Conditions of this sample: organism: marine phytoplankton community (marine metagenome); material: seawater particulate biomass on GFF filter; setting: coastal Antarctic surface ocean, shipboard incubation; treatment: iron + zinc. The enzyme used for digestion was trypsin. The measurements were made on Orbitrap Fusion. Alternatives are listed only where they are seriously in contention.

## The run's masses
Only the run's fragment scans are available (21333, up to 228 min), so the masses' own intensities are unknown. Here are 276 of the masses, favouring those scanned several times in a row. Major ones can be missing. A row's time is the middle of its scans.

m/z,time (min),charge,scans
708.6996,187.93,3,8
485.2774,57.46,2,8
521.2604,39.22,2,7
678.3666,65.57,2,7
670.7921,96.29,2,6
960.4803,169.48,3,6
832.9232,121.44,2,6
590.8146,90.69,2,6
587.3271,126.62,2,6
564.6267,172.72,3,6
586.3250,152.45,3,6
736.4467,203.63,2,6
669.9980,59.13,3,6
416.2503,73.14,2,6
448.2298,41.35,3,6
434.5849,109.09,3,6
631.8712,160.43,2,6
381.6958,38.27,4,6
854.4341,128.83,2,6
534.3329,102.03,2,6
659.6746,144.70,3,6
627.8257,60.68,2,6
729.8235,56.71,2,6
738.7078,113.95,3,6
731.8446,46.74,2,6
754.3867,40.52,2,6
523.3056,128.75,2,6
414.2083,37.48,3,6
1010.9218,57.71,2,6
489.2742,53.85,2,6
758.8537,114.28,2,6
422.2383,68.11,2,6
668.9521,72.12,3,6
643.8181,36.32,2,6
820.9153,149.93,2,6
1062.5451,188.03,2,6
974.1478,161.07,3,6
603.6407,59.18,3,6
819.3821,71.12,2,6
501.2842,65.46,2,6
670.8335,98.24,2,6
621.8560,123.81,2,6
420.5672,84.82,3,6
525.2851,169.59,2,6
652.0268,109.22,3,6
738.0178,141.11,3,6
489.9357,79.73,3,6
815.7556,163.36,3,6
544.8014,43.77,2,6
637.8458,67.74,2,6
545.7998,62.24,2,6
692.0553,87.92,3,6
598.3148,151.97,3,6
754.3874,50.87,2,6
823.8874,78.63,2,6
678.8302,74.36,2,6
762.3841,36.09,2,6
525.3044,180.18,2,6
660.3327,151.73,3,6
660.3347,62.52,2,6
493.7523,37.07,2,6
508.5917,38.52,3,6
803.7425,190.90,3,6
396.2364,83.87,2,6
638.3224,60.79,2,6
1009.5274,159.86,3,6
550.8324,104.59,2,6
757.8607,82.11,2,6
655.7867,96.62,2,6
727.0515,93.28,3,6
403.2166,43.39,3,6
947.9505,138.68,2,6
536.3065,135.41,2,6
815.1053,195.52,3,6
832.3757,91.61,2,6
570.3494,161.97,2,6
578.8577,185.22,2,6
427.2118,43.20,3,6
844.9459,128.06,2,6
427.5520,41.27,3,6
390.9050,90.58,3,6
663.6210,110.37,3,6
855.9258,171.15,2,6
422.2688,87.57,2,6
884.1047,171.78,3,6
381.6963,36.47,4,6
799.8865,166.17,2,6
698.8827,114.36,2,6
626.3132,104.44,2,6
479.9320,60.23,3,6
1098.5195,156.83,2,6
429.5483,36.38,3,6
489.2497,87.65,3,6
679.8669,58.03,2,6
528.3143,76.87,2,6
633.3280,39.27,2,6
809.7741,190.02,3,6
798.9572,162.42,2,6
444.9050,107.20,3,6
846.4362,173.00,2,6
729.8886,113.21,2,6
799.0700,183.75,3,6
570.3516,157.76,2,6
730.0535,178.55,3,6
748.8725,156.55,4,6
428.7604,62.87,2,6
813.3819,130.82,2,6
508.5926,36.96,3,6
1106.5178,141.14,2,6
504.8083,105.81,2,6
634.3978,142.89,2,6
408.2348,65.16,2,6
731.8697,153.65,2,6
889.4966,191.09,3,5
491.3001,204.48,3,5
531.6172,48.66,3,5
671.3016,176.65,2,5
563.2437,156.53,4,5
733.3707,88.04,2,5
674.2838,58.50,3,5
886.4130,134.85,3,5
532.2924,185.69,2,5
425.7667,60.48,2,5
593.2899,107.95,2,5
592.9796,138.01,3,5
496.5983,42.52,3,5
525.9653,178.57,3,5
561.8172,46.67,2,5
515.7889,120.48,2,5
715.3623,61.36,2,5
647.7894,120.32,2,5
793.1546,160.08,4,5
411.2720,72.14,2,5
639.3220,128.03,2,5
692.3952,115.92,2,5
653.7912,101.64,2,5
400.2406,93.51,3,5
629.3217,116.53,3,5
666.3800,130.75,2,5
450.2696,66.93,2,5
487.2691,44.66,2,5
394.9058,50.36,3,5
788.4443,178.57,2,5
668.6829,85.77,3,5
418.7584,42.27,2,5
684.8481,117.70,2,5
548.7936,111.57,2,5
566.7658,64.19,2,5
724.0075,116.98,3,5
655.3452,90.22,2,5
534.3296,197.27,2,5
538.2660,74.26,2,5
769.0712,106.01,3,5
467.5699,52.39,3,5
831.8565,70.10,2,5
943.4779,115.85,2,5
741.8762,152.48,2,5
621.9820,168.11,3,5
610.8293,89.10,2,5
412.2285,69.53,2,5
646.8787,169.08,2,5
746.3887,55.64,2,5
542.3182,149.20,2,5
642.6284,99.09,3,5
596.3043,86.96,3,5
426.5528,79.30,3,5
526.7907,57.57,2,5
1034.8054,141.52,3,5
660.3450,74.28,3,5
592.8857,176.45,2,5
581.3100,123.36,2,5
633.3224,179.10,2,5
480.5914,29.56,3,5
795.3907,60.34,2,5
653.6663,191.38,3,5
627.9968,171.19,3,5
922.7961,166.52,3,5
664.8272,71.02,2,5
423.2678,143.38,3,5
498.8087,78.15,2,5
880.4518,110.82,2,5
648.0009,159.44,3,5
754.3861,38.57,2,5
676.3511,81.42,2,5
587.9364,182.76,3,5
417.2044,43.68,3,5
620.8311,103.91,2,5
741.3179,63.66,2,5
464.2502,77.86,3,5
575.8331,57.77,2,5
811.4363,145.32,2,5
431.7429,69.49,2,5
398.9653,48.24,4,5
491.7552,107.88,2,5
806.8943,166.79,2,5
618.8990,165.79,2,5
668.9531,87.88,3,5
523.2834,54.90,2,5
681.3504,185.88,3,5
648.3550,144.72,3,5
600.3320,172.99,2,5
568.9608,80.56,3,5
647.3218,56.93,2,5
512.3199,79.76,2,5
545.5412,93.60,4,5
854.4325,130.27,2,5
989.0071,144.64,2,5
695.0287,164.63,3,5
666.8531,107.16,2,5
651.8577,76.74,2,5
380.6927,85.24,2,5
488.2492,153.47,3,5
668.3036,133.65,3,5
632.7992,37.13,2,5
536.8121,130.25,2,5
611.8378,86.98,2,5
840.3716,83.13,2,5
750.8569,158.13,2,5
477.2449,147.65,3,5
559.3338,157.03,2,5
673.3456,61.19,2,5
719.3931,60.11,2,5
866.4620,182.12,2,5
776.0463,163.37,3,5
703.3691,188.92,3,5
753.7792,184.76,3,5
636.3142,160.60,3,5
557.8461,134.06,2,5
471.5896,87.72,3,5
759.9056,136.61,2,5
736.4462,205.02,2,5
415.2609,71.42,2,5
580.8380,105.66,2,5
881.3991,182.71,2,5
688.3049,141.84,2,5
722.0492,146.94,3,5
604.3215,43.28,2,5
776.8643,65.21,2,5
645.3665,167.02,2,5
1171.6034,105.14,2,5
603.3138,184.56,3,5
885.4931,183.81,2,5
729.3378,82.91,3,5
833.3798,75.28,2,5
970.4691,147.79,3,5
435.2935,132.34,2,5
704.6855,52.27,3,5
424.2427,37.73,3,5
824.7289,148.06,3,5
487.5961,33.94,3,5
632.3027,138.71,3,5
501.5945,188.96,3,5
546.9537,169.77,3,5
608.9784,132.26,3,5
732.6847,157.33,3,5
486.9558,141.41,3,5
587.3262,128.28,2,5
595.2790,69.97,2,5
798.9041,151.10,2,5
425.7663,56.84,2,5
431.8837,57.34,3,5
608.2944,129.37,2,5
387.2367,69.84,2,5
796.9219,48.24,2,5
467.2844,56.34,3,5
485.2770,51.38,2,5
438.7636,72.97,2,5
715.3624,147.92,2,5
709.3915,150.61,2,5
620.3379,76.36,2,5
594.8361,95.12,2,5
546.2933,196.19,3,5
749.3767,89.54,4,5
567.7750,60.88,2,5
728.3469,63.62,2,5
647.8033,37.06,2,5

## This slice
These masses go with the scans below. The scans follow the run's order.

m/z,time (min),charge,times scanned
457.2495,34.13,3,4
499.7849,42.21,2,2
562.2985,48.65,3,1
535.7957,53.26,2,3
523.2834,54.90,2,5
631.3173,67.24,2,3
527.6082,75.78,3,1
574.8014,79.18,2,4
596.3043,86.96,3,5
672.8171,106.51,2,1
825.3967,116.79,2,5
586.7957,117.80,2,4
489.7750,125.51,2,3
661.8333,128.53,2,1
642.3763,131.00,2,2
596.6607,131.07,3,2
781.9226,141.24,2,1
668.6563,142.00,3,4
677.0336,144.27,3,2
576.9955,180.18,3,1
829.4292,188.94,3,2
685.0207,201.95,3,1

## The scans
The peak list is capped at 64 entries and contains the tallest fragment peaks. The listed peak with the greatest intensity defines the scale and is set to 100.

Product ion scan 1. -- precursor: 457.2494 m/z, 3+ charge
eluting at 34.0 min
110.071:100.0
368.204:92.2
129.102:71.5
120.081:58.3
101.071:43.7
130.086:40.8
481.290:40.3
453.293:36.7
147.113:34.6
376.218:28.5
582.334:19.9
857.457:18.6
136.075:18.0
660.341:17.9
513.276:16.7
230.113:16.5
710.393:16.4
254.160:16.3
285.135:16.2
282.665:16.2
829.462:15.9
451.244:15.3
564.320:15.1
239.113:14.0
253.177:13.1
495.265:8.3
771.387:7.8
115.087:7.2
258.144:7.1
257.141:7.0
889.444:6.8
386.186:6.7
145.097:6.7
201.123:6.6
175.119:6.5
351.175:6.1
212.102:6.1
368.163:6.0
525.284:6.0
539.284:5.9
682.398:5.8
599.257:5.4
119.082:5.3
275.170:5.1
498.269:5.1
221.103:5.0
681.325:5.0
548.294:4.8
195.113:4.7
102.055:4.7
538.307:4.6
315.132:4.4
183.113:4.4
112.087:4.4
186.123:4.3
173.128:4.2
Peptide call: RPNITQFHTQK (prob. 99%)
Annotated peaks: y1 +K = 147.113, y2 +Q = 275.170, y3 +T = 376.218, y4 +H = 513.276, y4²⁺ = 257.141, y5 +F = 660.341, y7 +TQ = 889.444, b2 +RP = 254.160, b3 +N = 368.204, b4 +I = 481.290, b5 +T = 582.334, b6 +Q = 710.393, b7 +F = 857.457, b9²⁺ +HT = 548.294, y1-H2O = 129.102, y1-NH3 = 130.086, y2-NH3 = 258.144, y4-H2O = 495.265, y6-NH3 = 771.387, y6-NH3²⁺ = 386.186, b3-NH3 = 351.175, b5-H2O = 564.320, b5-H2O²⁺ = 282.665, b9-H2O²⁺ = 539.284, a4 = 453.293, a6 = 682.398, a7 = 829.462, p-H2O³⁺ = 451.244, internal PN = 212.102, internal HT-H2O = 221.103, internal TQ = 230.113, internal HT = 239.113, internal FH = 285.135, immonium Q = 101.071, immonium H = 110.071, immonium R-NH3 = 112.087, immonium F = 120.081

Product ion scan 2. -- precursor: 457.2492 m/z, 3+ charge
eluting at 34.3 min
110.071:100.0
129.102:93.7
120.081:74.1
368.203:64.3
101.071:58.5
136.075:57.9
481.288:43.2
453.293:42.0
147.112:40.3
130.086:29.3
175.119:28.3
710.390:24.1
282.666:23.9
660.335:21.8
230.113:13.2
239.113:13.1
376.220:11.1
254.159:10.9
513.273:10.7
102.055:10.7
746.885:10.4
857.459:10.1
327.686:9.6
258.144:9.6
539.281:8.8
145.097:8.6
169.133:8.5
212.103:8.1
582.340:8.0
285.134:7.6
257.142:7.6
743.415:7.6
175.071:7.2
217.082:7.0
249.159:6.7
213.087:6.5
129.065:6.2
Same precursor as scan 1 and at about the same time. Shared peaks include that scan's b5, b6, b7, y1, y3, y4, y4²⁺ and y5.
Peptide call: RPNITQFHTQK (prob. 99%)
Annotated peaks: y1 +K = 147.112, y3 +TQ = 376.220, y4 +H = 513.273, y4²⁺ = 257.142, y5 +F = 660.335, b2 +RP = 254.159, b3 +N = 368.203, b4 +I = 481.288, b5 +T = 582.340, b6 +Q = 710.390, b7 +F = 857.459, y1-H2O = 129.102, y1-NH3 = 130.086, y2-NH3 = 258.144, b5-H2O²⁺ = 282.666, b9-H2O²⁺ = 539.281, a4 = 453.293, internal PN = 212.103, internal TQ = 230.113, internal HT = 239.113, internal FH = 285.134, immonium Q = 101.071, immonium H = 110.071, immonium F = 120.081

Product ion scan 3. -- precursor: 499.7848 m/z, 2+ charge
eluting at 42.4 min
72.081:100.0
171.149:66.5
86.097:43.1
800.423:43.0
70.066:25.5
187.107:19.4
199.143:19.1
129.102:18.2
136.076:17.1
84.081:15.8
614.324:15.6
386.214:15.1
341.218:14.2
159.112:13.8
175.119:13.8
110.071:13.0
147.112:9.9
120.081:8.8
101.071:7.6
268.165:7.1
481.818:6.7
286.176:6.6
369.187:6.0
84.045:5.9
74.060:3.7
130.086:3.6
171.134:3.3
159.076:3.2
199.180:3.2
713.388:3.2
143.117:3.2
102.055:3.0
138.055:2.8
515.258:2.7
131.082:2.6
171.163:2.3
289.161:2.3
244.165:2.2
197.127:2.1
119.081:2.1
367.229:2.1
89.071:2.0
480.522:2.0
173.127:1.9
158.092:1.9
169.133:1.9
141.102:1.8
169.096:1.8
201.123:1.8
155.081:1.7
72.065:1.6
Peptide call: VVSVVEPNR (prob. 99%)
Annotated peaks: y1 +R = 175.119, y2 +N = 289.161, y3 +P = 386.214, y4 +E = 515.258, y5 +V = 614.324, y6 +V = 713.388, y7 +S = 800.423, b2 +VV = 199.143, b3 +S = 286.176, y1-NH3 = 158.092, y3-NH3 = 369.187, b3-H2O = 268.165, b4-H2O = 367.229, a2 = 171.149, internal VS-CO = 159.112, internal VS-H2O = 169.096, internal VS = 187.107, immonium P = 70.066, immonium V = 72.081, immonium E-H2O = 84.045, immonium E = 102.055

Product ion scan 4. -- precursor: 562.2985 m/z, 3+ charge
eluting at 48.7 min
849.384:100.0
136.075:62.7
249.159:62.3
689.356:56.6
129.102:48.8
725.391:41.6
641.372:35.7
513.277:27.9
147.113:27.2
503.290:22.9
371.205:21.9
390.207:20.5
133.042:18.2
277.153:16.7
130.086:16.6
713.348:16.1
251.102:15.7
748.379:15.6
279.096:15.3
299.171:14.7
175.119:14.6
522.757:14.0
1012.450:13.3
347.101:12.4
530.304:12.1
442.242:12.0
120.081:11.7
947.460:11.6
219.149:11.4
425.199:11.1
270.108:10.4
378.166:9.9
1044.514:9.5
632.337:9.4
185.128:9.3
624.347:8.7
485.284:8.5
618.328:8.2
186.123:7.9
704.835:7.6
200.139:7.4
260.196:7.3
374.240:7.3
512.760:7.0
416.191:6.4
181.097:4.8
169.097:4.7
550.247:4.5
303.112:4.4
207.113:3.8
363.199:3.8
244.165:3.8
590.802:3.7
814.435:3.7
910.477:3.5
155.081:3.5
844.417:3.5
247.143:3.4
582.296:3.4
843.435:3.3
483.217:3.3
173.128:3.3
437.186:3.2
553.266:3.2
Peptide call: RVDAAKPGDNVGMNIK (prob. 99%)
Annotated peaks: y1 +K = 147.113, y2 +I = 260.196, y3 +N = 374.240, y9 = 947.460, y10 +P = 1044.514, y10²⁺ = 522.757, b3 +RVD = 371.205, b4 +A = 442.242, b5 +A = 513.277, b6 +K = 641.372, b9 +PGD = 910.477, b10²⁺ +N = 512.760, b12²⁺ +VG = 590.802, b14²⁺ +MN = 713.348, y1-H2O = 129.102, y1-NH3 = 130.086, b2-NH3²⁺ = 120.081, b6-NH3 = 624.347, b12-NH3²⁺ = 582.296, b14-NH3²⁺ = 704.835, a5 = 485.284, internal PGD = 270.108, internal GMN = 303.112, internal PGDNV = 483.217

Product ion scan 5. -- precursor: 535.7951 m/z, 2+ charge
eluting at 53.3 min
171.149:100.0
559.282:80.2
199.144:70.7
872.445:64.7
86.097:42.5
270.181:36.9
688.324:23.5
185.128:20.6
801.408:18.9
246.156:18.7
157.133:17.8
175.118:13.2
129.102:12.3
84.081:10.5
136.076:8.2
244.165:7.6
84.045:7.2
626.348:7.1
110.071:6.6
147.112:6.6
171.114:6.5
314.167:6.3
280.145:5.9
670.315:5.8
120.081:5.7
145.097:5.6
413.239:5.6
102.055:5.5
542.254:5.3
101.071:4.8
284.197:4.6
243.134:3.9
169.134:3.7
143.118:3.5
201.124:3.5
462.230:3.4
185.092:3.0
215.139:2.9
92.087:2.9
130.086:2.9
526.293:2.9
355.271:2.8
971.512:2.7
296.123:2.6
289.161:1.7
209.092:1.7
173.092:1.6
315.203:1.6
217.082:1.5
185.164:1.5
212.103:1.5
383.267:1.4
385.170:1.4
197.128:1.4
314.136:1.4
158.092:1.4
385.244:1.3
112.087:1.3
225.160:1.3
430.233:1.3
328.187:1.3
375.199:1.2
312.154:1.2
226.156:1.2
Peptide call: VVALEPSEAR (prob. 99%)
Annotated peaks: y1 +R = 175.118, y2 +A = 246.156, y3 +E = 375.199, y4 +S = 462.230, y5 +P = 559.282, y5²⁺ = 280.145, y6 +E = 688.324, y7 +L = 801.408, y8 +A = 872.445, y9 +V = 971.512, b2 +VV = 199.144, b3 +A = 270.181, b4 +L = 383.267, y1-NH3 = 158.092, y5-NH3 = 542.254, y6-H2O = 670.315, a2 = 171.149, a4 = 355.271, internal VA-CO = 143.118, internal AL-CO = 157.133, internal VA = 171.114, internal PS = 185.092, internal AL = 185.128, internal LE-CO = 215.139, internal SE = 217.082, internal LE = 243.134, internal VAL = 284.197, internal EPS-H2O = 296.123, internal EPS = 314.136, internal PSEA = 385.170, internal VALE = 413.239, immonium E-H2O = 84.045, immonium L/I = 86.097, immonium E = 102.055, immonium R-NH3 = 112.087

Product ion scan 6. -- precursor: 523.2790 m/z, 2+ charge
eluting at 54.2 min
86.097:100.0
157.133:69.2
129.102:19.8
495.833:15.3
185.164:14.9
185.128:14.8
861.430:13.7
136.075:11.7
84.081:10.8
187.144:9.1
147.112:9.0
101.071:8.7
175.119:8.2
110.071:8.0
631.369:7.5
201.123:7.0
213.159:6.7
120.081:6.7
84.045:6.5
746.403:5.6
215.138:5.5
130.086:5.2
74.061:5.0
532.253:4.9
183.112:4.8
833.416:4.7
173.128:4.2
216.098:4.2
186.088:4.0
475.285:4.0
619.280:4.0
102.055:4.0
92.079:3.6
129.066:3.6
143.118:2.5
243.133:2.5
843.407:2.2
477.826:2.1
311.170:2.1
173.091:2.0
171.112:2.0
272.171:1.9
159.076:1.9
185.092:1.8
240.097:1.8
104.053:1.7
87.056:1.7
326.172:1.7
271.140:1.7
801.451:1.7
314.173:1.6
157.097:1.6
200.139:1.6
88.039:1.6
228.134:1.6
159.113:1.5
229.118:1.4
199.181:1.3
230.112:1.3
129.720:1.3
Peptide call: unidentified

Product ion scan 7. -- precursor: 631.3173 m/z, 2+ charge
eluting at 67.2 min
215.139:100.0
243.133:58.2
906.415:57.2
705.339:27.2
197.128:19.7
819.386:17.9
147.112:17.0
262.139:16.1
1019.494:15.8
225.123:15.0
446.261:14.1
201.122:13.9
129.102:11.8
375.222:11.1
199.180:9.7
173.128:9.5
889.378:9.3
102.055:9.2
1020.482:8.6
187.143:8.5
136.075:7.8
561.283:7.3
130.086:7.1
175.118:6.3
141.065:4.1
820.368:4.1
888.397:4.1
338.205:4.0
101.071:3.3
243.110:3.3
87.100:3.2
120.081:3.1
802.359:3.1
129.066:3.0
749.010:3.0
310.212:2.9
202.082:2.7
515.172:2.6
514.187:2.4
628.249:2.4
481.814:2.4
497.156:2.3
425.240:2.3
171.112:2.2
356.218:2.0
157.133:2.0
Peptide call: ELISNGSDALDK (prob. 99%)
Annotated peaks: y1 +K = 147.112, y2 +D = 262.139, y3 +L = 375.222, y4 +A = 446.261, y5 +D = 561.283, y7 +GS = 705.339, y8 +N = 819.386, y9 +S = 906.415, y10 +I = 1019.494, b2 +EL = 243.133, b3 +I = 356.218, y1-H2O = 129.102, y1-NH3 = 130.086, y8-NH3 = 802.359, y9-H2O = 888.397, y9-NH3 = 889.378, b2-H2O = 225.123, b3-H2O = 338.205, b4-H2O = 425.240, a1 = 102.055, a2 = 215.139, internal IS-CO = 173.128, internal IS = 201.122, internal SN = 202.082

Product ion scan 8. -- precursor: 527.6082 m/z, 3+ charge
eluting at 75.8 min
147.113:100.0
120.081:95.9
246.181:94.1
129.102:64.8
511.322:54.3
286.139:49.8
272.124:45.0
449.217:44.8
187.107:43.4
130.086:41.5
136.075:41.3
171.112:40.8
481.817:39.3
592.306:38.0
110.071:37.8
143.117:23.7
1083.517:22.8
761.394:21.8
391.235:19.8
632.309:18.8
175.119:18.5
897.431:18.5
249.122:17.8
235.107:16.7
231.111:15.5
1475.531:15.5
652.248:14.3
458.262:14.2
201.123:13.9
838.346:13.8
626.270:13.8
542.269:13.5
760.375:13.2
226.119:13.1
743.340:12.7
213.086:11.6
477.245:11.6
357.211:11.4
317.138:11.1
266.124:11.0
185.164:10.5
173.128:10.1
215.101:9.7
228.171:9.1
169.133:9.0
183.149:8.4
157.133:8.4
Peptide call: LGDVISVHQC[Propionamide]PDVK (prob. 90%)
Annotated peaks: y1 +K = 147.113, y2 +V = 246.181, y4 +PD = 458.262, y5 +C[Propionamide] = 632.309, y6 +Q = 760.375, y7 +H = 897.431, y7²⁺ = 449.217, y9 +SV = 1083.517, y9²⁺ = 542.269, b2 +LG = 171.112, b3 +D = 286.139, y1-H2O = 129.102, y1-NH3 = 130.086, y2-H2O = 228.171, y6-NH3 = 743.340, a2 = 143.117, internal IS-CO = 173.128, internal SV = 187.107, internal IS = 201.123, internal PD = 213.086, internal DV = 215.101, internal HQ = 266.124, internal GDV = 272.124, immonium H = 110.071

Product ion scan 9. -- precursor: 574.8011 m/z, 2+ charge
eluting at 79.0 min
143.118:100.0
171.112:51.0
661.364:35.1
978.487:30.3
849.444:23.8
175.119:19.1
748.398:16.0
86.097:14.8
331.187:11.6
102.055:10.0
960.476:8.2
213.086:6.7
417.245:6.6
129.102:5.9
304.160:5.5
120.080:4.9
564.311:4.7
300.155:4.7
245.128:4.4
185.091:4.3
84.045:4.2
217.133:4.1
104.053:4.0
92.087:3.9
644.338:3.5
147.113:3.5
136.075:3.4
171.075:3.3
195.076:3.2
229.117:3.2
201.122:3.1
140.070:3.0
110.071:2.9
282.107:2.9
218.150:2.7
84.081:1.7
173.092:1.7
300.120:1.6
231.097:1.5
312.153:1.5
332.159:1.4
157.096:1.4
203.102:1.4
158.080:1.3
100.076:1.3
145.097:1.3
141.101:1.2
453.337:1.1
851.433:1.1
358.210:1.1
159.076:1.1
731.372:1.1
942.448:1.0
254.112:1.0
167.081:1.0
Peptide call: AVETSPFIER (prob. 99%)
Annotated peaks: y1 +R = 175.119, y2 +E = 304.160, y3 +I = 417.245, y4 +F = 564.311, y5 +P = 661.364, y5²⁺ = 331.187, y6 +S = 748.398, y7 +T = 849.444, y8 +E = 978.487, b2 +AV = 171.112, b3 +E = 300.155, y5-NH3 = 644.338, y6-NH3 = 731.372, y8-H2O = 960.476, a2 = 143.118, internal SP-CO = 157.096, internal SP-H2O = 167.081, internal SP = 185.091, internal VE-CO = 201.122, internal ET-CO = 203.102, internal ET-H2O = 213.086, internal PF-CO = 217.133, internal VE = 229.117, internal ET = 231.097, internal PF = 245.128, internal SPF = 332.159, internal PFI = 358.210, immonium E-H2O = 84.045, immonium L/I = 86.097, immonium E = 102.055, immonium F = 120.080

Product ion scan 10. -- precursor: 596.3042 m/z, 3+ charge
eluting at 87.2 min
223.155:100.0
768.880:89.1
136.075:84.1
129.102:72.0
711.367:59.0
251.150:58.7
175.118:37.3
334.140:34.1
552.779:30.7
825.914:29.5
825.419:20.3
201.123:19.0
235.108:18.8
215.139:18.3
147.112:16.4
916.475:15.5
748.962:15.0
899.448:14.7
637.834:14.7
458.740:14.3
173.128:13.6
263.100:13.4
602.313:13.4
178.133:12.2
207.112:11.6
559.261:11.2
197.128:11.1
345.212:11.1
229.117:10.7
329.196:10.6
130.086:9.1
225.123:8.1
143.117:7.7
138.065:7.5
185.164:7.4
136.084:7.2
Peptide call: HIDFALSSPYGGGRPGR (prob. 99%)
Annotated peaks: y1 +R = 175.118, y3 +PG = 329.196, y9 = 916.475, y9²⁺ = 458.740, y12²⁺ +LSS = 602.313, y13²⁺ +A = 637.834, y14²⁺ +F = 711.367, y15²⁺ +D = 768.880, y16²⁺ +I = 825.419, b2 +HI = 251.150, y9-NH3 = 899.448, a2 = 223.155, internal LS-CO = 173.128, internal LS = 201.123, internal ID = 229.117, internal DF-CO = 235.108, internal DF = 263.100, internal DFA = 334.140, immonium Y = 136.075, y16²⁺ M+1 = 825.914

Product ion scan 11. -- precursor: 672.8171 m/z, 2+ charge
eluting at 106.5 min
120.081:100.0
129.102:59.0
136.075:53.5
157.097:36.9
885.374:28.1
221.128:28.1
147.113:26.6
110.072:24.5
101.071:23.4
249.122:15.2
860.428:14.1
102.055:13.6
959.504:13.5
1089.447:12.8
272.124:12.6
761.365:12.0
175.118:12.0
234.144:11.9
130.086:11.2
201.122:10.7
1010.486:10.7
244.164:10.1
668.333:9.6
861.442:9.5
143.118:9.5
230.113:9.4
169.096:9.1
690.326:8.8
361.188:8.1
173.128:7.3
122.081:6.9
Peptide call: GVVGFGC[Carbamidomethyl]ESAFSK (prob. 99%)
Annotated peaks: y1 +K = 147.113, y2 +S = 234.144, y6 = 668.333, y8 +GC[Carbamidomethyl] = 885.374, y10 +GF = 1089.447, b2 +GV = 157.097, y1-NH3 = 130.086, a2 = 129.102, internal VGFG = 361.188, immonium E = 102.055, immonium F = 120.081

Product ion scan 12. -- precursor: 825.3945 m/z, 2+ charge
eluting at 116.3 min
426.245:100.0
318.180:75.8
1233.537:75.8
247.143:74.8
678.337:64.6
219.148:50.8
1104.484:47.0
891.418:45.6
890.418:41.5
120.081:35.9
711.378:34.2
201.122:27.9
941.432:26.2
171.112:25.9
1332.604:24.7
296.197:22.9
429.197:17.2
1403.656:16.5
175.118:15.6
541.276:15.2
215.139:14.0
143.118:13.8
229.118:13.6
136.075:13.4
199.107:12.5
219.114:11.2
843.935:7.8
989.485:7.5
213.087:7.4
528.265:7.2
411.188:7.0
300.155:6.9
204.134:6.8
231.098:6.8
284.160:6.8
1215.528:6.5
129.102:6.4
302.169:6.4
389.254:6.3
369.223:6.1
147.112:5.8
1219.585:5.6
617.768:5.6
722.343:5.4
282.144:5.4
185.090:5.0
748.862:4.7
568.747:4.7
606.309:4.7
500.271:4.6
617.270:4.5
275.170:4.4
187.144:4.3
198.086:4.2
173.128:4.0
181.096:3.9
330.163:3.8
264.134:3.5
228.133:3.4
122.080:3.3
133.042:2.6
Peptide call: VFAVEYDDGIDGPPR (prob. 99%)
Annotated peaks: y1 +R = 175.118, y3 +PP = 369.223, y4 +G = 426.245, y5 +D = 541.276, y7 +GI = 711.378, y9 +DD = 941.432, y10 +Y = 1104.484, y11 +E = 1233.537, y11²⁺ = 617.270, y12 +V = 1332.604, b2 +VF = 247.143, b3 +A = 318.180, y11-H2O = 1215.528, a2 = 219.148, internal AV-CO = 143.118, internal AV = 171.112, internal VE-CO = 201.122, internal FA = 219.114, internal VE = 229.118, internal AVE-H2O = 282.144, internal AVE = 300.155, immonium F = 120.081, immonium Y = 136.075, y11²⁺ M+1 = 617.768

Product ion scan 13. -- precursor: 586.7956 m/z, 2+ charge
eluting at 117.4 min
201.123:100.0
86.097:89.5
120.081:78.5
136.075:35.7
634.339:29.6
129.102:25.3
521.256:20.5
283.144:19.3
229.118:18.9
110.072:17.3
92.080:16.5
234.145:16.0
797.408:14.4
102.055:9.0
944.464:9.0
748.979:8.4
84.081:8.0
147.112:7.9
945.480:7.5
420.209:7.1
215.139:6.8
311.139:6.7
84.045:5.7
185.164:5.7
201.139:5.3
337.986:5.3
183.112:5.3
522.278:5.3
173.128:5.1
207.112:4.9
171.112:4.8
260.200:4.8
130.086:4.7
Peptide call: DIFYITGESK (prob. 99%)
Annotated peaks: y1 +K = 147.112, y2 +S = 234.145, y4 +GE = 420.209, y5 +T = 521.256, y6 +I = 634.339, y7 +Y = 797.408, y8 +F = 944.464, b2 +DI = 229.118, y1-H2O = 129.102, y1-NH3 = 130.086, a2 = 201.123, internal IT = 215.139, internal FY-CO = 283.144, internal FY = 311.139, immonium E-H2O = 84.045, immonium K-NH3 = 84.081, immonium L/I = 86.097, immonium E = 102.055, immonium F = 120.081, immonium Y = 136.075

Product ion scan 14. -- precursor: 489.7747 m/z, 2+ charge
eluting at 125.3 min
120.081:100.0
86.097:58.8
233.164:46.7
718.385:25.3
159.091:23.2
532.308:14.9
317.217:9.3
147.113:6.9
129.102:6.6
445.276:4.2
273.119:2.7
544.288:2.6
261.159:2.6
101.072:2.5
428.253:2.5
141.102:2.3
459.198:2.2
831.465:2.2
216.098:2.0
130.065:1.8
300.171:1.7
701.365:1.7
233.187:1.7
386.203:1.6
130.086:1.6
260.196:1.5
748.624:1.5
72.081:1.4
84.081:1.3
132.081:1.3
Peptide call: FLWSQGIK (prob. 99%)
Annotated peaks: y1 +K = 147.113, y2 +I = 260.196, y3 +G = 317.217, y4 +Q = 445.276, y5 +S = 532.308, y6 +W = 718.385, y7 +L = 831.465, b2 +FL = 261.159, y1-H2O = 129.102, y1-NH3 = 130.086, y4-NH3 = 428.253, y6-NH3 = 701.365, a2 = 233.164, internal SQ = 216.098, internal SQG = 273.119, internal LW = 300.171, internal SQGI = 386.203, internal WSQG = 459.198, immonium K-NH3 = 84.081, immonium L/I = 86.097, immonium Q = 101.072, immonium F = 120.081, immonium W = 159.091

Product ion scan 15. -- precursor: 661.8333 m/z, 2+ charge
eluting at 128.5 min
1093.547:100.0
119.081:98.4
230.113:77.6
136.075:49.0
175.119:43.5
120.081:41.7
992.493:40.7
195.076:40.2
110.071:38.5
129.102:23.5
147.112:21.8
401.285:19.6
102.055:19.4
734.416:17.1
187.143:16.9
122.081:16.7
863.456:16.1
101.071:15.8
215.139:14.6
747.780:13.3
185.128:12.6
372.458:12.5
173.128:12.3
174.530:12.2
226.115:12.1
Peptide call: TQTEEAFDILR (prob. 99%)
Annotated peaks: y1 +R = 175.119, y3 +IL = 401.285, y6 +AFD = 734.416, y7 +E = 863.456, y8 +E = 992.493, y9 +T = 1093.547, b2 +TQ = 230.113, immonium Q = 101.071, immonium E = 102.055, immonium F = 120.081

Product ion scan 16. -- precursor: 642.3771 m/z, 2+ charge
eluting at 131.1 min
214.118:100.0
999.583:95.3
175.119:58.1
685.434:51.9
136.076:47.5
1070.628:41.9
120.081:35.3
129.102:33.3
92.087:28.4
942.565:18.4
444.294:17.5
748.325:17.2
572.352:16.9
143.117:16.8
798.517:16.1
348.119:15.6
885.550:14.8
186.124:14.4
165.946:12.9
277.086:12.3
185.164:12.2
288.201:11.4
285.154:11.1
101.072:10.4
Peptide call: GGVAGGSIIQGVLR (prob. 90%); or GGVAGGSILQGVLR (prob. 10%)
The I/L forms fit the peaks equally well.
Annotated peaks under the best match: y1 +R = 175.119, y2 +L = 288.201, y4 +GV = 444.294, y5 +Q = 572.352, y6 +I = 685.434, y7 +I = 798.517, y8 +S = 885.550, y9 +G = 942.565, y10 +G = 999.583, y11 +A = 1070.628, b3 +GGV = 214.118, b4 +A = 285.154, a3 = 186.124, immonium Q = 101.072

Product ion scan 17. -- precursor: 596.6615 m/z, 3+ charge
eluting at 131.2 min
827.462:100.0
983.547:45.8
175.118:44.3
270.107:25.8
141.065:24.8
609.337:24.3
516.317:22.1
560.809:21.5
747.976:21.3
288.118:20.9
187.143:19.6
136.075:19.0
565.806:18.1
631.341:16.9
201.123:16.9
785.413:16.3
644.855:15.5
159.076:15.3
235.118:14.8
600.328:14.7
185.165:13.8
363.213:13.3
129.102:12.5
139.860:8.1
Peptide call: GTEVIAPHGVPVDLLDR (prob. 99%)
Annotated peaks: y1 +R = 175.118, y4 +LLD = 516.317, y5 +D = 631.341, y7 +PV = 827.462, y9 +GV = 983.547, y10²⁺ +H = 560.809, y11²⁺ +P = 609.337, y12²⁺ +A = 644.855, b2 +GT = 159.076, b3 +E = 288.118, y11-H2O²⁺ = 600.328, b2-H2O = 141.065, b3-H2O = 270.107, internal PH = 235.118

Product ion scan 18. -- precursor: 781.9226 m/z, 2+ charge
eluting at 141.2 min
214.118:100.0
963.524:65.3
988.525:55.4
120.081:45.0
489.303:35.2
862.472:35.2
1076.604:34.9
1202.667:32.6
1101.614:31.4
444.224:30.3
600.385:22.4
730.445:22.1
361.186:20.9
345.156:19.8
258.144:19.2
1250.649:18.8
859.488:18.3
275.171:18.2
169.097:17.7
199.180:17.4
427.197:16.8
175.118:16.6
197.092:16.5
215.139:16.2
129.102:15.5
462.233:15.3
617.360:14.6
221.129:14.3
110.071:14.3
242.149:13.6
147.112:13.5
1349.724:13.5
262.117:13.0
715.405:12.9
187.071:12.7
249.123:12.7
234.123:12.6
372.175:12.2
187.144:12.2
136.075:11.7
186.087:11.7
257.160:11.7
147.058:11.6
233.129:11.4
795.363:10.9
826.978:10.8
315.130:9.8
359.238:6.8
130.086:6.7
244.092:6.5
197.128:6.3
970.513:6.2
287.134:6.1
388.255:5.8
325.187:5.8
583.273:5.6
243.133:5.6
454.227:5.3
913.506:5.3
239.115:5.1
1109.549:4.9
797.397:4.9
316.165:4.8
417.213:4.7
Peptide call: VNFTIEELQTIQK (prob. 99%)
Annotated peaks: y1 +K = 147.112, y2 +Q = 275.171, y3 +I = 388.255, y4 +T = 489.303, y5 +Q = 617.360, y6 +L = 730.445, y7 +E = 859.488, y8 +E = 988.525, y9 +I = 1101.614, y10 +T = 1202.667, y11 +F = 1349.724, b2 +VN = 214.118, b3 +F = 361.186, b4 +T = 462.233, y1-H2O = 129.102, y1-NH3 = 130.086, y2-H2O = 257.160, y2-NH3 = 258.144, y8-H2O = 970.513, b2-NH3 = 197.092, b4-H2O = 444.224, internal TI-CO = 187.144, internal TI-H2O = 197.128, internal TI = 215.139, internal FT-CO = 221.129, internal NF-CO = 234.123, internal LQ = 242.149, internal IE = 243.133, internal FT = 249.123, internal NF = 262.117, internal IEE = 372.175, immonium F = 120.081

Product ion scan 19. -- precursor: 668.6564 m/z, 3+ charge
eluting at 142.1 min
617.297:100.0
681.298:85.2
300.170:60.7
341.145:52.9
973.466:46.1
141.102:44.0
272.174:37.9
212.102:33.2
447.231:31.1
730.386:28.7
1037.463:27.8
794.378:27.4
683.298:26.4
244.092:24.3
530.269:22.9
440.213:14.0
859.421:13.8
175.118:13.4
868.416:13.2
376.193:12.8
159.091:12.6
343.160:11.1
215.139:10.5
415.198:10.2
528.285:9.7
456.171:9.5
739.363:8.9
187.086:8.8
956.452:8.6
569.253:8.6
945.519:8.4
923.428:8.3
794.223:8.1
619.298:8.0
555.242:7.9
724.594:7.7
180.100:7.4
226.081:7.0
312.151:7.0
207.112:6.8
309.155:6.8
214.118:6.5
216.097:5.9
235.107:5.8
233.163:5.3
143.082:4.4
Peptide call: IWLDPNEVNEISM[Oxidation]ANSR (prob. 99%)
Annotated peaks: y1 +R = 175.118, y3 +NS = 376.193, y4 +A = 447.231, y6 +SM[Oxidation] = 681.298, y7 +I = 794.378, y8 +E = 923.428, y9 +N = 1037.463, b2 +IW = 300.170, b4 +LD = 528.285, b7 +PNE = 868.416, y5-CH4SO = 530.269, y6-CH4SO = 617.297, y7-CH4SO = 730.386, y8-CH4SO = 859.421, y9-CH4SO = 973.466, a2 = 272.174, internal PNE = 341.145, internal NEV = 343.160, internal WLD = 415.198, internal LDPN = 440.213, internal DPNE = 456.171, internal PNEVNE = 683.298, immonium W = 159.091

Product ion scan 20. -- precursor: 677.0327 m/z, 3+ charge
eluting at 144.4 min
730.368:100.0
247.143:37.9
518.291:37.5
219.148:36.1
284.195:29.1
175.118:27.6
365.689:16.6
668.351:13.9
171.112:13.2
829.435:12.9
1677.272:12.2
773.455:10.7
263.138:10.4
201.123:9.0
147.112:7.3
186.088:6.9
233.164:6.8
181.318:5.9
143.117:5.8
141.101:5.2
Peptide call: VALLTVEGTGTSAVPDLTER (prob. 90%)
Annotated peaks: y1 +R = 175.118, y4 +LTE = 518.291, y6 +PD = 730.368, y6²⁺ = 365.689, y7 +V = 829.435, b2 +VA = 171.112, b3 +L = 284.195, a2 = 143.117, internal TV = 201.123

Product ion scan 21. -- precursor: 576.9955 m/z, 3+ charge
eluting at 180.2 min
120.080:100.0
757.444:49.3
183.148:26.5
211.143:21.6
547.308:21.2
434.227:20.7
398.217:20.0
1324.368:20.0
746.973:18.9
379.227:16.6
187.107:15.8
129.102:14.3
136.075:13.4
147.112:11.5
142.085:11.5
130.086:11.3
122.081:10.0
Peptide call: IHFVVSAFAPIISAEK (prob. 90%)
Annotated peaks: y1 +K = 147.112, y4 +SAE = 434.227, y5 +I = 547.308, y7 +PI = 757.444, y7²⁺ = 379.227, b3 +IHF = 398.217, y1-H2O = 129.102, y1-NH3 = 130.086, internal PI-CO = 183.148, internal VS = 187.107, internal PI = 211.143, immonium F = 120.080

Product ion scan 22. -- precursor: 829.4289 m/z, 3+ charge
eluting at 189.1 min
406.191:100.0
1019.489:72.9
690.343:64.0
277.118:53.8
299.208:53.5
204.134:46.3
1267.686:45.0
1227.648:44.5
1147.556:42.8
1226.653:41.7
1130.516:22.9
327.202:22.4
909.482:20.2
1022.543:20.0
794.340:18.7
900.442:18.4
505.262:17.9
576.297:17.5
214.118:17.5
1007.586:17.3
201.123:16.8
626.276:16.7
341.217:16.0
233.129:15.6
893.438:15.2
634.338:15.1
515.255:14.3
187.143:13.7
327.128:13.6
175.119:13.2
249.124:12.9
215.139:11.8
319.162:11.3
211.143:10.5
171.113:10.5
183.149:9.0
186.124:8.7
Peptide call: VGGILGQGGTSIADIQDTLNAVSDGK (prob. 90%)
Annotated peaks: y2 +GK = 204.134, y3 +D = 319.162, y4 +S = 406.191, y5 +V = 505.262, y6 +A = 576.297, y7 +N = 690.343, y10 +DTL = 1019.489, y11 +Q = 1147.556, b3 +VGG = 214.118, b4 +I = 327.202, b14 = 1226.653, y11-NH3 = 1130.516, b11-H2O = 909.482, b12-H2O = 1022.543, a3 = 186.124, a4 = 299.208, internal GI = 171.113, internal TL-CO = 187.143, internal SI = 201.123, internal TL = 215.139, internal GGIL = 341.217, b14 M+1 = 1227.648

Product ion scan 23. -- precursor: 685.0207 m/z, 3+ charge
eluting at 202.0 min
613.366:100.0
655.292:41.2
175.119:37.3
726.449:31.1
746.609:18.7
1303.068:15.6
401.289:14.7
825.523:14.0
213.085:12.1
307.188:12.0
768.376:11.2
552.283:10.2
Peptide call: DPEEIAPFAEEVLPDLIR (prob. 90%)
Annotated peaks: y1 +R = 175.119, y3 +LI = 401.289, y5 +PD = 613.366, y5²⁺ = 307.188, y6 +L = 726.449, y7 +V = 825.523, b2 +DP = 213.085, b6 = 655.292

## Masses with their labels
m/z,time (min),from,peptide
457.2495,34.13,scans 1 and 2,RPNITQFHTQK
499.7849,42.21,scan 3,VVSVVEPNR
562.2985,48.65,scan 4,RVDAAKPGDNVGMNIK
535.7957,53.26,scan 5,VVALEPSEAR
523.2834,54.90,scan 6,unknown
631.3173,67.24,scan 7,ELISNGSDALDK
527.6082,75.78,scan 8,LGDVISVHQC[Propionamide]PDVK
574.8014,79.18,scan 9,AVETSPFIER
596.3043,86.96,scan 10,HIDFALSSPYGGGRPGR
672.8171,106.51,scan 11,GVVGFGC[Carbamidomethyl]ESAFSK
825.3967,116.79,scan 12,VFAVEYDDGIDGPPR
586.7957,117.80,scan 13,DIFYITGESK
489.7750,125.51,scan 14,FLWSQGIK
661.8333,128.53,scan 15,TQTEEAFDILR
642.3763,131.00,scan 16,GGVAGGSIIQGVLR
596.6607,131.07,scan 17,GTEVIAPHGVPVDLLDR
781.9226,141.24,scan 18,VNFTIEELQTIQK
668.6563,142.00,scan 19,IWLDPNEVNEISM[Oxidation]ANSR
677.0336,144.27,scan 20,VALLTVEGTGTSAVPDLTER
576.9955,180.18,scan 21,IHFVVSAFAPIISAEK
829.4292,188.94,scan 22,VGGILGQGGTSIADIQDTLNAVSDGK
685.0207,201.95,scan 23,DPEEIAPFAEEVLPDLIR